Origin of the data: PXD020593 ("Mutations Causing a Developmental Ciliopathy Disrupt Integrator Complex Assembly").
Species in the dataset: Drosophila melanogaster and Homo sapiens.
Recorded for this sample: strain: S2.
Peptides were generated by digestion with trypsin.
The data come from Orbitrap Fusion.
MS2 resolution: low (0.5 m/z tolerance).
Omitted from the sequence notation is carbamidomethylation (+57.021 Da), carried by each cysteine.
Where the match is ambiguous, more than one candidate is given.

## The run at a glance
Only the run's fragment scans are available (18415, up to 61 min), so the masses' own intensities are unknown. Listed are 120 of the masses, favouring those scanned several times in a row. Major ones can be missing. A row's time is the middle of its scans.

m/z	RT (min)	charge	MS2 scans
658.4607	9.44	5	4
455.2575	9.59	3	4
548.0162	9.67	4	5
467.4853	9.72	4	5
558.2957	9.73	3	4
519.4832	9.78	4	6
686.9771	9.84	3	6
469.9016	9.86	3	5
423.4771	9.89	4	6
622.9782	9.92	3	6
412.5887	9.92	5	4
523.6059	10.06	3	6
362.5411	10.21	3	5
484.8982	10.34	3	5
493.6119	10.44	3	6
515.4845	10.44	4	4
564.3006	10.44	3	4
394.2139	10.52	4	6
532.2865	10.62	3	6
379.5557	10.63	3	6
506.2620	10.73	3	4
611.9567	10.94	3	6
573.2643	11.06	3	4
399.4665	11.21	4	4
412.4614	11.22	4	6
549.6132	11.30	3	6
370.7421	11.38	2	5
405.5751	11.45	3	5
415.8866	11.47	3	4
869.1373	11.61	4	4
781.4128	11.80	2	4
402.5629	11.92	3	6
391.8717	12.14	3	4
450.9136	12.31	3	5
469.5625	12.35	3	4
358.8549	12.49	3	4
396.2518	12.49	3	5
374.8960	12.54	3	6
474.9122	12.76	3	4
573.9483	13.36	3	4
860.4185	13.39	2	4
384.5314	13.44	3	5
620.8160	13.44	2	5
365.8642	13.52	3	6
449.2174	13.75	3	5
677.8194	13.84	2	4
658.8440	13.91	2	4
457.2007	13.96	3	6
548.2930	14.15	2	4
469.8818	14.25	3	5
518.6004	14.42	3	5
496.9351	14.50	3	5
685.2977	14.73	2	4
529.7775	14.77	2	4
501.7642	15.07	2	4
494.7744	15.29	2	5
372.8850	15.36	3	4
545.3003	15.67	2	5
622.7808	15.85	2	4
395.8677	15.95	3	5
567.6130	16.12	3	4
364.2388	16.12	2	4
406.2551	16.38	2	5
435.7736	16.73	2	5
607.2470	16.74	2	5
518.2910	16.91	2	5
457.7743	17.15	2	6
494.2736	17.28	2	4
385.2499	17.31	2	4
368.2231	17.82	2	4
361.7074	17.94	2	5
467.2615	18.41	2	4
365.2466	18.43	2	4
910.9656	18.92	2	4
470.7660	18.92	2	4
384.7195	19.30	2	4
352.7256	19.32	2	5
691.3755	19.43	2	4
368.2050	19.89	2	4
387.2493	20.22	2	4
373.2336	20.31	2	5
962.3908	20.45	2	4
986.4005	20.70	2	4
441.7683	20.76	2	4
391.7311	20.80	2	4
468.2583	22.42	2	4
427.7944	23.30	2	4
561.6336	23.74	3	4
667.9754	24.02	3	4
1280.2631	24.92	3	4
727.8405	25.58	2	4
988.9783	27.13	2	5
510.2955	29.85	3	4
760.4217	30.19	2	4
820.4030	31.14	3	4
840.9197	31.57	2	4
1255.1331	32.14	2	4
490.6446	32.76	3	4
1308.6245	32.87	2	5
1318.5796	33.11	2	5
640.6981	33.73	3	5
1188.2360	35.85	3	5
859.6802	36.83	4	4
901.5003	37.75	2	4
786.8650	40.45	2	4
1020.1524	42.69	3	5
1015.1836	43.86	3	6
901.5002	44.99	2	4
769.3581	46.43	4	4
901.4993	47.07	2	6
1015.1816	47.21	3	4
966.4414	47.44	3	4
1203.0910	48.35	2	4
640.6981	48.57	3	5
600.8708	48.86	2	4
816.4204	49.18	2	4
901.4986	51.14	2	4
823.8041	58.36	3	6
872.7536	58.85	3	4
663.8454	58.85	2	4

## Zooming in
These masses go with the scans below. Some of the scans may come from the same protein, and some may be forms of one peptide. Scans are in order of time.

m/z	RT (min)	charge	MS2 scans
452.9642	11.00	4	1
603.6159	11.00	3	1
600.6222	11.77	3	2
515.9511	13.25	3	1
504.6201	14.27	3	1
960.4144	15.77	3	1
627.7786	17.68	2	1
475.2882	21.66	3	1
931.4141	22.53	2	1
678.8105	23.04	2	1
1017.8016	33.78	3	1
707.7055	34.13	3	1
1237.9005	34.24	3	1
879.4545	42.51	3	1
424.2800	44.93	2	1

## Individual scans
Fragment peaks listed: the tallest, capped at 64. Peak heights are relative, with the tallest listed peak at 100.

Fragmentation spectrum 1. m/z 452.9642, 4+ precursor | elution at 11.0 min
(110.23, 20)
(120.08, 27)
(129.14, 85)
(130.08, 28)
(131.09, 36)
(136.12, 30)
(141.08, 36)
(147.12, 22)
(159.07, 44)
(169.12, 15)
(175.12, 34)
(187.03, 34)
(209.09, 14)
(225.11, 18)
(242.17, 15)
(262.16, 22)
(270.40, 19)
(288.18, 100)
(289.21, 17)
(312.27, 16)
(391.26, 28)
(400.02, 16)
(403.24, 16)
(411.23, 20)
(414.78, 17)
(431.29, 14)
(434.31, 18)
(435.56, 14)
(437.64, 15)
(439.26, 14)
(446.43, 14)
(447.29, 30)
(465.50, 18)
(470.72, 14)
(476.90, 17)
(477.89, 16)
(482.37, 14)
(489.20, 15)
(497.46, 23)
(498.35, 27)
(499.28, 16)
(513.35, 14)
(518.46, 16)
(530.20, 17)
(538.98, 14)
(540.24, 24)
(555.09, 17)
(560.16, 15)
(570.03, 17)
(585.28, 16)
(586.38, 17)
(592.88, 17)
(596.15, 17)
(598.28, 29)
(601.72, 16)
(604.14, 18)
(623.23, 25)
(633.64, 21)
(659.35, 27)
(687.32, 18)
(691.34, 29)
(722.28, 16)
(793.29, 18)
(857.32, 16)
Annotated peaks: 175.12 is y1 +R, 288.18 is y2 +L, 403.24 is y3 +D, 540.24 is y4 +H, 687.32 is y5 +M[Oxidation], 857.32 is y7 +AV, 555.09 is y9^2+ +NH, 598.28 is y10^2+ +S, 691.34 is y12^2+ +DA, 242.17 is b2 +LQ, 476.90 is b9^2+, 225.11 is b2-17, 110.23 is imm H
Suggested sequence: LQGEDASNHAVM[Oxidation]HDLR, 99%

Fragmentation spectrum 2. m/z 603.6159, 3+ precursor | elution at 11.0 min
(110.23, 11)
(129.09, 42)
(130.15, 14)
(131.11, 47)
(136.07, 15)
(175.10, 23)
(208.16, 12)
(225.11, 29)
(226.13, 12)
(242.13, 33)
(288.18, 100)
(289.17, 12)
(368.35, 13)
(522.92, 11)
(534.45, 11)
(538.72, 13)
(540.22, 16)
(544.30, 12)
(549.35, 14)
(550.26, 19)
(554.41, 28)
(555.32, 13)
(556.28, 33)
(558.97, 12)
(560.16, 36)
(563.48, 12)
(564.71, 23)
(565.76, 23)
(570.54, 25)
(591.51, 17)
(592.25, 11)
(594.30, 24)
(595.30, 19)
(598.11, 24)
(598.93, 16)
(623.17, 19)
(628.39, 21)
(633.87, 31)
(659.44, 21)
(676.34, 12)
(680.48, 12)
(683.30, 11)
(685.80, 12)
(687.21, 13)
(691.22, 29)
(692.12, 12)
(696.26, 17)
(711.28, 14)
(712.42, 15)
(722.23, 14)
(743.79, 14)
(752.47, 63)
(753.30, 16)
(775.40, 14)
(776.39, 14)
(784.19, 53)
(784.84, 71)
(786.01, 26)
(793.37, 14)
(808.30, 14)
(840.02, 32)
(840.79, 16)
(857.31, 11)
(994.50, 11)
Same neutral mass as scan 1, at another charge and at about the same time. The peaks in common include scan 1's b2, y1, y2, y4, y5, y7 and y12^2+.
Annotated peaks: 175.10 is y1 +R, 288.18 is y2 +L, 540.22 is y4 +HD, 687.21 is y5 +M[Oxidation], 857.31 is y7 +AV, 994.50 is y8 +H, 633.87 is y11^2+ +ASN, 691.22 is y12^2+ +D, 784.84 is y14^2+ +GE, 242.13 is b2 +LQ, 225.11 is b2-17, 683.30 is b7-18, 752.47 is b14-18^2+, 110.23 is imm H
Suggested sequence: LQGEDASNHAVM[Oxidation]HDLR, 99%

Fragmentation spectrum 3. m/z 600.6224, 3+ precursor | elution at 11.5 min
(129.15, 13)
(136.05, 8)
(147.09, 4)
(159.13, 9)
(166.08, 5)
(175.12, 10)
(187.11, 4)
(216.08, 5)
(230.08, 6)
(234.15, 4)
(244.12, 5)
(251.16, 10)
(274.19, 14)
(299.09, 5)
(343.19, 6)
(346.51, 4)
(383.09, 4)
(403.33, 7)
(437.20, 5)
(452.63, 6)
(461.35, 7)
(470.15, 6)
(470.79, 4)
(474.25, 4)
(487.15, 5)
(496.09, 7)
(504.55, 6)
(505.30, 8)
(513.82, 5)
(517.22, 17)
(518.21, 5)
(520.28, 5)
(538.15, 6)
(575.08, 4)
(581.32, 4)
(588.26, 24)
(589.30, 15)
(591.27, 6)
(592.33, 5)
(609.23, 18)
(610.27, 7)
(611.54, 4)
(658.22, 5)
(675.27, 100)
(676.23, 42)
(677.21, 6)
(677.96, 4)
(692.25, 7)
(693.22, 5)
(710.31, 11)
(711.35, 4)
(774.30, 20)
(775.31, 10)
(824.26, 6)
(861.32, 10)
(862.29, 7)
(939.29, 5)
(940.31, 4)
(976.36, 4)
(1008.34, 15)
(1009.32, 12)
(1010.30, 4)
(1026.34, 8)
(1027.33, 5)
Annotated peaks: no assignments
Suggested sequence: unknown

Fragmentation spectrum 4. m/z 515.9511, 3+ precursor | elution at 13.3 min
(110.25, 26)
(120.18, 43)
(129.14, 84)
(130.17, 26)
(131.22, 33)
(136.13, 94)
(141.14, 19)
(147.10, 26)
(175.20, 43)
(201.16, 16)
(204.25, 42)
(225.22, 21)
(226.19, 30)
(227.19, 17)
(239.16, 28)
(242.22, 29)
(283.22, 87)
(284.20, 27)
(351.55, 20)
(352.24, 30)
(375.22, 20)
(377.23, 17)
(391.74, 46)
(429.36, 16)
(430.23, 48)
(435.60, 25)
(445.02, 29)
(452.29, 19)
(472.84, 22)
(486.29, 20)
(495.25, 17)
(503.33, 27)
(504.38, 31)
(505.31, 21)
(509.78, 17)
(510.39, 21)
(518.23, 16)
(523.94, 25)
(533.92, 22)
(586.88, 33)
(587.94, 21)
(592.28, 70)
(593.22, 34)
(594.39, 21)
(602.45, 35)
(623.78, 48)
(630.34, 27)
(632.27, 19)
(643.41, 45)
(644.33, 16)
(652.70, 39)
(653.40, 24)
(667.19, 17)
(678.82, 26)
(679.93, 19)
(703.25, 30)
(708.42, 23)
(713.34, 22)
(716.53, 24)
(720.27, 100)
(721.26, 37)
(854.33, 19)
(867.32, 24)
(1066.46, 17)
Annotated peaks: 147.10 is y1 +K, 204.25 is y2 +G, 430.23 is y4 +PE, 630.34 is y6 +IS, 854.33 is y8 +SH, 1066.46 is y10 +LV, 533.92 is y10^2+, 602.45 is y11^2+ +H, 652.70 is y12^2+ +T, 242.22 is b2 +LQ, 129.14 is y1-18, 225.22 is b2-17, 452.29 is a4, 110.25 is imm H
Suggested sequence: LQTHLVSHISPEGK, 99%

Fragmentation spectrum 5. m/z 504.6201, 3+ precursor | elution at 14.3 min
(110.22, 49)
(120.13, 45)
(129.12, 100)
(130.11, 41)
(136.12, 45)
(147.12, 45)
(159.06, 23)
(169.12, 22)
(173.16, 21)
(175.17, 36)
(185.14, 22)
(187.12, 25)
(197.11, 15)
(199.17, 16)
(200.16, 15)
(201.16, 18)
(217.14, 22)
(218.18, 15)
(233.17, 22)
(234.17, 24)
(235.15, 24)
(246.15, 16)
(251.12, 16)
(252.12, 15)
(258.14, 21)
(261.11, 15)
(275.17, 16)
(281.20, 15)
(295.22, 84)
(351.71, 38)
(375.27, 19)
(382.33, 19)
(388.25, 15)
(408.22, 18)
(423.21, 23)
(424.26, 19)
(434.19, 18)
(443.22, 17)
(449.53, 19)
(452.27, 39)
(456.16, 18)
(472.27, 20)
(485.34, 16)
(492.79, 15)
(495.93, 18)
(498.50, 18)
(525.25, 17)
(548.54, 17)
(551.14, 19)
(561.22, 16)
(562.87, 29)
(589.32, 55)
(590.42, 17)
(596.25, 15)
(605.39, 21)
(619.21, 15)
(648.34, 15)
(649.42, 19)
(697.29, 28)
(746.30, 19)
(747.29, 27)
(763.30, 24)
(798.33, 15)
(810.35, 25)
Annotated peaks: 147.12 is y1 +K, 275.17 is y2 +Q, 388.25 is y3 +L, 525.25 is y4 +H, 596.25 is y5 +A, 452.27 is b4, 589.32 is b5 +H, 295.22 is b5^2+, 351.71 is b6^2+ +L, 408.22 is b7^2+ +L, 562.87 is b10^2+ +TAH, 129.12 is y1-18, 258.14 is y2-17, 434.19 is b4-18, 110.22 is imm H, 590.42 is b5 iso1
Suggested sequence: HNSLHLLTAHLQK, 99%

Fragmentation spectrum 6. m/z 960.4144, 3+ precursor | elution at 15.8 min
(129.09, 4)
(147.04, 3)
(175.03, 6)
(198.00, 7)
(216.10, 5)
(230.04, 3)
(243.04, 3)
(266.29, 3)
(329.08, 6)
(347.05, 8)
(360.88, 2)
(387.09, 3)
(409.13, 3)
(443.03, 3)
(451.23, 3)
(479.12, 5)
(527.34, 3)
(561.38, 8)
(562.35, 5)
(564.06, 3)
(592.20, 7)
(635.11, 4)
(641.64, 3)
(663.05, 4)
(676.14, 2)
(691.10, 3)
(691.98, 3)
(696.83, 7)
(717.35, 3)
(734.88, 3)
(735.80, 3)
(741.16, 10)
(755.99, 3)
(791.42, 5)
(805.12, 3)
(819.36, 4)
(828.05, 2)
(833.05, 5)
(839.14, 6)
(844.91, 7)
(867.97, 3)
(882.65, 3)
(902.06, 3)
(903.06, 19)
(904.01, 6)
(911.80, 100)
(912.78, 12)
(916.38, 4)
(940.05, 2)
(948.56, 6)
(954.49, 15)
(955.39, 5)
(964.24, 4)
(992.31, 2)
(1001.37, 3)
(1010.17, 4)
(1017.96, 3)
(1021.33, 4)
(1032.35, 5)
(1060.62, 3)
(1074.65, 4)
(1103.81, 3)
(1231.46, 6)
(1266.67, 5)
Annotated peaks: 175.03 is y1 +R, 696.83 is y13^2+, 1266.67 is y23^2+, 216.10 is b2 +QS, 347.05 is b3 +M, 329.08 is b3-18, 911.80 is y25-18^3+ or y25-17^3+, 954.49 is prec-18^3+
Suggested sequence: QSMPCEEANHTNSPSSTNTEDSVLSR picked at isotope +1, 90%

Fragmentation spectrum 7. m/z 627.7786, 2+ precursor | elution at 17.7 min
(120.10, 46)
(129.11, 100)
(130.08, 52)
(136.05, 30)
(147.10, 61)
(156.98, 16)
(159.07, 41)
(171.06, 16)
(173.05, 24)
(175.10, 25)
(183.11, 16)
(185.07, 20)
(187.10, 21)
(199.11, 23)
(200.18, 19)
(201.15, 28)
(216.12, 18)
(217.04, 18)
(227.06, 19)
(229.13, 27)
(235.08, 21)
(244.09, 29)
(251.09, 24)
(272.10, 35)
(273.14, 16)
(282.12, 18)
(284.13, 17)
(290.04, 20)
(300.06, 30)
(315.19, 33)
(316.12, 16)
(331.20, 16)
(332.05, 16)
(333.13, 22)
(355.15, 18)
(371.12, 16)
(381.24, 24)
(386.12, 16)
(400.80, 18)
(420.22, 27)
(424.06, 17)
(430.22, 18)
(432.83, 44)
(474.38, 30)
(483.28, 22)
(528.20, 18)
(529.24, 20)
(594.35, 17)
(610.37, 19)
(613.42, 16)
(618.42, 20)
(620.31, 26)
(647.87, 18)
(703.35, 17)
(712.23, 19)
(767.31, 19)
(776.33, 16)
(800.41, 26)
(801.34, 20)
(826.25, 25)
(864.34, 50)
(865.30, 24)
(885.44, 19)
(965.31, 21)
Annotated peaks: 147.10 is y1 +K, 333.13 is y2 +W, 420.22 is y3 +S, 620.31 is y5 +SI, 767.31 is y6 +M[Oxidation], 864.34 is y7 +P, 432.83 is y7^2+, 965.31 is y8 +T, 483.28 is y8^2+, 290.04 is b2 +EC, 129.11 is y1-18, 315.19 is y2-18, 272.10 is b2-18, 159.07 is imm W, 865.30 is y7 iso1
Suggested sequence: ECTPM[Oxidation]SISWK, 99%

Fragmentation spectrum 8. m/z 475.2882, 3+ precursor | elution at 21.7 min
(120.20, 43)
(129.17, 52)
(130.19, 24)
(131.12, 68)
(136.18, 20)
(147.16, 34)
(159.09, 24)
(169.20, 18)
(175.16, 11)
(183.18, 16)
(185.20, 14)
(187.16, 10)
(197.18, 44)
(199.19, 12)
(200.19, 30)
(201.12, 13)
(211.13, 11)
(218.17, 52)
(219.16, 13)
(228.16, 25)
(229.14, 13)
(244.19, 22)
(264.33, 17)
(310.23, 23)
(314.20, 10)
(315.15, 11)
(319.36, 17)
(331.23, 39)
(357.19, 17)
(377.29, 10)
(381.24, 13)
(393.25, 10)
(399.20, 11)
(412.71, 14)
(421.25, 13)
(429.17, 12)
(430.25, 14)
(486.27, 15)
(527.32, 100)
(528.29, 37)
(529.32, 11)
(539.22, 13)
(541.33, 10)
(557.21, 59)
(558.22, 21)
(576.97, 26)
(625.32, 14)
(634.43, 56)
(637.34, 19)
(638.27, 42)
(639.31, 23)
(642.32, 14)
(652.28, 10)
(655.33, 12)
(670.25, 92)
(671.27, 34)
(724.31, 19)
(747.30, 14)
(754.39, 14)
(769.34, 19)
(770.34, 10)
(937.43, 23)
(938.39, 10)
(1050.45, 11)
Annotated peaks: 147.16 is y1 +K, 218.17 is y2 +A, 331.23 is y3 +I, 430.25 is y4 +V, 527.32 is y5 +P, 264.33 is y5^2+, 655.33 is y6 +Q, 754.39 is y7 +V, 244.19 is b2 +KD, 357.19 is b3 +L, 486.27 is b4 +E, 557.21 is b5 +A, 670.25 is b6 +I, 769.34 is b7 +V, 129.17 is y1-18, 200.19 is y2-18, 314.20 is y3-17, 528.29 is y5 iso1, 558.22 is b5 iso1, 671.27 is b6 iso1, 770.34 is b7 iso1
Suggested sequence: KDLEAIVQPVIAK, 99%

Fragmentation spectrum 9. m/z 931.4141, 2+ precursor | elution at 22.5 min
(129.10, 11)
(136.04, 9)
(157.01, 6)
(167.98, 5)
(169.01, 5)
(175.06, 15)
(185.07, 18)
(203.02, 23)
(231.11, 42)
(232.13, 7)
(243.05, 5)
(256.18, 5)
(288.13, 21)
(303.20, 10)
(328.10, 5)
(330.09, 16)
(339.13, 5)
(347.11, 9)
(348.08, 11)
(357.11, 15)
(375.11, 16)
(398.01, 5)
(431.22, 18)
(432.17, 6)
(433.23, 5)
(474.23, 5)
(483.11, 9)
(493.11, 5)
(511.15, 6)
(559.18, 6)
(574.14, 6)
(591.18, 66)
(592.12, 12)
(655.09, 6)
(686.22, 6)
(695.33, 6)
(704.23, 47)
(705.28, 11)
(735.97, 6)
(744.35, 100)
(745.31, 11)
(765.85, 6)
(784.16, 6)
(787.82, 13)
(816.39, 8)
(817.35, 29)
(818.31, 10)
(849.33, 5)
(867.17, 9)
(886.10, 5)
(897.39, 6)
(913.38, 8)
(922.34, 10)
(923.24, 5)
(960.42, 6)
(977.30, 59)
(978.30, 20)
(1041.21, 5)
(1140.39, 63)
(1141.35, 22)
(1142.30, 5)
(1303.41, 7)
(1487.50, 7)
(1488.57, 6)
Annotated peaks: 175.06 is y1 +R, 303.20 is y2 +Q, 431.22 is y3 +Q, 591.18 is y4 +C, 704.23 is y5 +I, 817.35 is y6 +L, 977.30 is y7 +C, 1140.39 is y8 +Y, 1303.41 is y9 +Y, 1487.50 is y11 +PS, 744.35 is y11^2+, 787.82 is y12^2+ +S, 816.39 is y13^2+ +G, 231.11 is b2 +TE, 288.13 is b3 +G, 375.11 is b4 +S, 559.18 is b6 +PS, 157.01 is y1-18, 574.14 is y4-17, 686.22 is y5-18, 960.42 is y7-17, 357.11 is b4-18, 867.17 is b8-18, 203.02 is a2, 347.11 is a4, 922.34 is prec-18^2+, 136.04 is imm Y, 432.17 is y3 iso1, 592.12 is y4 iso1, 705.28 is y5 iso1, 818.31 is y6 iso1, 978.30 is y7 iso1, 1141.35 is y8 iso1, 1488.57 is y11 iso1
Suggested sequence: TEGSPSYYCLICQQR, 99%

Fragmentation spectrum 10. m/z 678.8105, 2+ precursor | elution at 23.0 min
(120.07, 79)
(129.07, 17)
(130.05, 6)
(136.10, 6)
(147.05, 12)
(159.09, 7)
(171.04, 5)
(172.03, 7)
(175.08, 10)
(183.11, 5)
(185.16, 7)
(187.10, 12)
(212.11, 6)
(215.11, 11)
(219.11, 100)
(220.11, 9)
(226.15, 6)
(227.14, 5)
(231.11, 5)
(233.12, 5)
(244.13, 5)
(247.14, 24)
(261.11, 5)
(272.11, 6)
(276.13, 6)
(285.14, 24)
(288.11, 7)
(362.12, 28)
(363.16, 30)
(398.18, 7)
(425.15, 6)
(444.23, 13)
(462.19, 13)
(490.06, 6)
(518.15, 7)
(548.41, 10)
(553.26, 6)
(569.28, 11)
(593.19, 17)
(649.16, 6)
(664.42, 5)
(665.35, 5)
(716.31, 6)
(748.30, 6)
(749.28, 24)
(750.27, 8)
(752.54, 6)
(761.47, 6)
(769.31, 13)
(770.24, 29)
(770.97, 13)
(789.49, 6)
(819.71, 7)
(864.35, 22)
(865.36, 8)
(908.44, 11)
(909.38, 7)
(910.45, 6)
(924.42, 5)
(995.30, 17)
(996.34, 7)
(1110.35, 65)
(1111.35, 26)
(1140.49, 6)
Annotated peaks: 147.05 is y1 +K, 276.13 is y2 +E, 363.16 is y3 +S, 462.19 is y4 +V, 593.19 is y5 +M, 749.28 is y7 +GV, 864.35 is y8 +N[Deamidated], 995.30 is y9 +M, 1110.35 is y10 +D, 247.14 is b2 +FV, 362.12 is b3 +D, 129.07 is y1-18, 444.23 is y4-18, 219.11 is a2, 750.27 is y7 iso1, 865.36 is y8 iso1, 996.34 is y9 iso1, 1111.35 is y10 iso1
Suggested sequence: FVDMN[Deamidated]GVMVSEK, 98%

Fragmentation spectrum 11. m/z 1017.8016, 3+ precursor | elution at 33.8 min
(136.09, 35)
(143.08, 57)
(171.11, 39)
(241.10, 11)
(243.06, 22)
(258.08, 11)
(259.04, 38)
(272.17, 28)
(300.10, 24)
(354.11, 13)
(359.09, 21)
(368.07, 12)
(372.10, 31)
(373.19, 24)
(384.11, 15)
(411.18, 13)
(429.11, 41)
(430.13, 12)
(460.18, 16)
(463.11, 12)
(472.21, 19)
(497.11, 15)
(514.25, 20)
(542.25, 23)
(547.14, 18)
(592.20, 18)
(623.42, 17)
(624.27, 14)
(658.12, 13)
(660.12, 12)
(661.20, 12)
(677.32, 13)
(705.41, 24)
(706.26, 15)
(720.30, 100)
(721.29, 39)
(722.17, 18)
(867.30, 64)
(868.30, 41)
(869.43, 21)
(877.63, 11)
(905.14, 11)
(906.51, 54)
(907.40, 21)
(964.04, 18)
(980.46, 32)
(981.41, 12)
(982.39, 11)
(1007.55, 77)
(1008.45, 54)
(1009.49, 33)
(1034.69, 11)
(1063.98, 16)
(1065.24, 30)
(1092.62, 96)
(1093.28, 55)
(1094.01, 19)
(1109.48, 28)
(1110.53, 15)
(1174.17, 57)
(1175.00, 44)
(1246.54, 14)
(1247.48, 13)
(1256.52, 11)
Annotated peaks: 373.19 is y3 +TPR, 460.18 is y4 +S, 720.30 is y6 +PY, 867.30 is y7 +F, 980.46 is y8 +I, 1109.48 is y9 +E, 1246.54 is y10 +H, 906.51 is y15^2+, 964.04 is y16^2+ +D, 1007.55 is y17^2+ +S, 1063.98 is y18^2+ +I, 1092.62 is y19^2+ +G, 1174.17 is y20^2+ +Y, 171.11 is b2 +GL, 300.10 is b3 +E, 429.11 is b4 +E, 542.25 is b5 +L, 1093.28 is b19^2+, 411.18 is b4-18, 143.08 is a2, 514.25 is a5, 677.32 is a6, 272.17 is y2 or a3, 705.41 is y11^2+ or b6, 136.09 is imm Y, 430.13 is b4 iso1, 721.29 is y6 iso1, 981.41 is y8 iso1, 1110.53 is y9 iso1, 1247.48 is y10 iso1
Suggested sequence: GLEELYYGISDGTDEYHEIFPYSTPR, 99%

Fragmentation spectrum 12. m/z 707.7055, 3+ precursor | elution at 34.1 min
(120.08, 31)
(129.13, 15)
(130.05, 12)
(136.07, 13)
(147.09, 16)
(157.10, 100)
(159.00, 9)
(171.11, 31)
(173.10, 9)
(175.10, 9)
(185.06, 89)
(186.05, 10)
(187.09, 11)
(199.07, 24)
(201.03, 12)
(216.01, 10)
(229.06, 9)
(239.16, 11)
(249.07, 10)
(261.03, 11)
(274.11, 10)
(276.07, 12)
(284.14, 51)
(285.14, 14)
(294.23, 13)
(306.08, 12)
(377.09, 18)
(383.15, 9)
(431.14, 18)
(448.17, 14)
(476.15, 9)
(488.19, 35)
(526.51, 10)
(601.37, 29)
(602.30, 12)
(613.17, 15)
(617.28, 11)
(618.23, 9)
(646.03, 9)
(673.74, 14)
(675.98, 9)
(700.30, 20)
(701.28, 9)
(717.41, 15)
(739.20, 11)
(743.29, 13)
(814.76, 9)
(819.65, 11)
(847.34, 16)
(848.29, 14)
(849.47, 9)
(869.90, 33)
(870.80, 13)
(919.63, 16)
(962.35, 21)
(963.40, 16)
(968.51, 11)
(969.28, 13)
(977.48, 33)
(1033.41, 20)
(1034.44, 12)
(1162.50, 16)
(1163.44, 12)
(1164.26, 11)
Annotated peaks: 147.09 is y1 +K, 294.23 is y2 +F, 431.14 is y3 +H, 216.01 is y3^2+, 488.19 is y4 +G, 601.37 is y5 +L, 700.30 is y6 +V, 847.34 is y7 +F, 962.35 is y8 +D, 1033.41 is y9 +A, 1162.50 is y10 +E, 717.41 is y13^2+ +AAE, 819.65 is y15^2+ +GF, 869.90 is y16^2+ +T, 919.63 is y17^2+ +V, 185.06 is b2 +AI, 284.14 is b3 +V, 383.15 is b4 +V, 276.07 is y2-18, 157.10 is a2, 120.08 is imm F, 602.30 is y5 iso1, 701.28 is y6 iso1, 963.40 is y8 iso1, 1034.44 is y9 iso1, 1163.44 is y10 iso1
Suggested sequence: AIVVTGFAAEEADFVLGHFK, 99%

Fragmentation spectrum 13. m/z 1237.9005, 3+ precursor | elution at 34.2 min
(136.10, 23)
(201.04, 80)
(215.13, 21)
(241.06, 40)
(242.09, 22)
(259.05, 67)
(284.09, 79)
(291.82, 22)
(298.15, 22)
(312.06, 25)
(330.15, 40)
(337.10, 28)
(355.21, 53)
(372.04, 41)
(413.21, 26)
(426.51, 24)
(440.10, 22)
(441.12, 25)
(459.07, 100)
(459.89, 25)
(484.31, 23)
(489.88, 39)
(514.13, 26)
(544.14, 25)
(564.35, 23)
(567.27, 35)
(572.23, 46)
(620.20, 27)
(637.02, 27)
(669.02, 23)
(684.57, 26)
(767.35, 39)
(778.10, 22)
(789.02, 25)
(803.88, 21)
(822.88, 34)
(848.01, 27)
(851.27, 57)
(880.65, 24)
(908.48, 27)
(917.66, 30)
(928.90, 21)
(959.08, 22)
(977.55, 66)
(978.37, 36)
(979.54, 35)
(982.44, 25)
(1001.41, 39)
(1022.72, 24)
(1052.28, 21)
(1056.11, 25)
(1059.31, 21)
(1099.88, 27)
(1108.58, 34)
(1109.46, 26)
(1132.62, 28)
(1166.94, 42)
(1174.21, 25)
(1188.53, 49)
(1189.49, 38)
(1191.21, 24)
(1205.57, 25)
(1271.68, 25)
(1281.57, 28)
Annotated peaks: 284.09 is y2 +HK, 355.21 is y3 +A, 567.27 is y5 +VL, 767.35 is y7 +TV, 880.65 is y8 +L, 977.55 is y9 +P, 1108.58 is y10 +M, 1132.62 is y20^2+, 1271.68 is y22^2+ +MF, 848.01 is y22^3+, 201.04 is b2 +AE, 330.15 is b3 +E, 459.07 is b4 +E, 572.23 is b5 +I, 337.10 is y3-18, 312.06 is b3-18, 441.12 is b4-18, 982.44 is b10-18, 136.10 is imm Y, 459.89 is b4 iso1, 1109.46 is y10 iso1
Suggested sequence: AEEEIGAGDQGIMFGYATDETEECMPLTVVLAHK, 90%

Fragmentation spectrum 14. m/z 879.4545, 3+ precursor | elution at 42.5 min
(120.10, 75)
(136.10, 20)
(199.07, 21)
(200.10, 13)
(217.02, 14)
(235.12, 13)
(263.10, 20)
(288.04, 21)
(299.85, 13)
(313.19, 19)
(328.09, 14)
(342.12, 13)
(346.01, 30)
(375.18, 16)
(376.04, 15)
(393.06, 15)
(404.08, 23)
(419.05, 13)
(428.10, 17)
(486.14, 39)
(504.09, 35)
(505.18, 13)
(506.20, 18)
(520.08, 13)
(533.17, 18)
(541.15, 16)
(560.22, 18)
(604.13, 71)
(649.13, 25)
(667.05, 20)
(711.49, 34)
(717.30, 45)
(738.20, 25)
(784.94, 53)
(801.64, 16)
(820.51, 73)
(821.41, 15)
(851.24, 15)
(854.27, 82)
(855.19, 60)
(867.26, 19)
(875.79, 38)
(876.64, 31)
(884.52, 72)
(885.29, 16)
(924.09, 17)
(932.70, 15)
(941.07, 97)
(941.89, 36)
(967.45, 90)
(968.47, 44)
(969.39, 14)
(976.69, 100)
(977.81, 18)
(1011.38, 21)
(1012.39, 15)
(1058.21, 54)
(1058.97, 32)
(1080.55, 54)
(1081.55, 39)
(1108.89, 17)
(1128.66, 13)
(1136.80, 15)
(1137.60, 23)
Annotated peaks: 404.08 is y3 +QTR, 533.17 is y4 +E, 604.13 is y5 +A, 717.30 is y6 +I, 854.27 is y7 +H, 967.45 is y8 +I, 1080.55 is y9 +I, 711.49 is y12^2+ +NNI, 784.94 is y13^2+ +F, 820.51 is y14^2+ +A, 884.52 is y15^2+ +Q, 941.07 is y16^2+ +L, 976.69 is y17^2+ +A, 1058.21 is y18^2+ +Y, 1137.60 is y20^2+ +GT, 217.02 is b2 +ES, 199.07 is b2-18, 346.01 is b3-18, 504.09 is b5-18, 738.20 is b7-18, 851.24 is b8-18, 393.06 is a4, 120.10 is imm F, 136.10 is imm Y, 505.18 is b5-18 iso1, 968.47 is y8 iso1, 1081.55 is y9 iso1
Suggested sequence: ESFGTYALQAFNNIIIHIAEQTR, 99%

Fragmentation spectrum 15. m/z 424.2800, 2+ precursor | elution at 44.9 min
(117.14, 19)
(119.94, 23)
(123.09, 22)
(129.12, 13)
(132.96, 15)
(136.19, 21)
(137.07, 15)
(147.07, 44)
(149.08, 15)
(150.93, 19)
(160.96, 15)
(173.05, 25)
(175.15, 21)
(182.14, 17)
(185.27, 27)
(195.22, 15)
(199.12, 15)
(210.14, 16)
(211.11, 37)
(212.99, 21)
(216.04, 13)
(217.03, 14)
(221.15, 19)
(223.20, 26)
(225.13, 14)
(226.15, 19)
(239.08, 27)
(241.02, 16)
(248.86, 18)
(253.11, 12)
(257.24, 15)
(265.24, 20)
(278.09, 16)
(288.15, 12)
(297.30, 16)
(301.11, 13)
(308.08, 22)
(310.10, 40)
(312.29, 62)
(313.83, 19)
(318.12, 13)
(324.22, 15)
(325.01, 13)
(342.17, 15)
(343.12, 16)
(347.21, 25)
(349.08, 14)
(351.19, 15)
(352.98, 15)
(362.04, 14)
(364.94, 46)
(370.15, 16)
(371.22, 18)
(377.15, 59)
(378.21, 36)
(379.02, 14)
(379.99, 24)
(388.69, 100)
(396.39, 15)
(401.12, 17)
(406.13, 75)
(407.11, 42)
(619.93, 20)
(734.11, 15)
Annotated peaks: no assignments
Suggested sequence: no confident match

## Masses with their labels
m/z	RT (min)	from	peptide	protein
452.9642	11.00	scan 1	LQGEDASNHAVM[Oxidation]HDLR	Rrp47
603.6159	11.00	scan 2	LQGEDASNHAVM[Oxidation]HDLR	Rrp47
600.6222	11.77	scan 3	no label	-
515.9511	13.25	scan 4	LQTHLVSHISPEGK	row
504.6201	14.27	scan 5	HNSLHLLTAHLQK	row
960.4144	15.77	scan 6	QSMPCEEANHTNSPSSTNTEDSVLSR picked at isotope +1	Rad23
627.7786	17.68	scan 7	ECTPM[Oxidation]SISWK	lost
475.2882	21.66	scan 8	KDLEAIVQPVIAK	Hsc70-3
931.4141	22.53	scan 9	TEGSPSYYCLICQQR	row
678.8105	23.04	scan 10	FVDMN[Deamidated]GVMVSEK	Rrp47
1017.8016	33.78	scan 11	GLEELYYGISDGTDEYHEIFPYSTPR	row
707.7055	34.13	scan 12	AIVVTGFAAEEADFVLGHFK	swm
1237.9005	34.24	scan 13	AEEEIGAGDQGIMFGYATDETEECMPLTVVLAHK	Sams
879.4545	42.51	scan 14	ESFGTYALQAFNNIIIHIAEQTR	row
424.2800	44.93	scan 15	no label	-

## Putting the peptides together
- Scans 1, 2 and 10: 2 peptides of Nuclear nucleic acid-binding protein C1D (Rrp47, Q9VXL4). These scans cover residues 84-99 and 137-148 of its 159 residues.
- Scans 4, 5, 9, 11 and 14: 5 peptides of Relative of woc, isoform C (row, A0A0B4KER0). These scans cover residues 536-558, 706-731, 758-771 and 804-831 of its 1301 residues.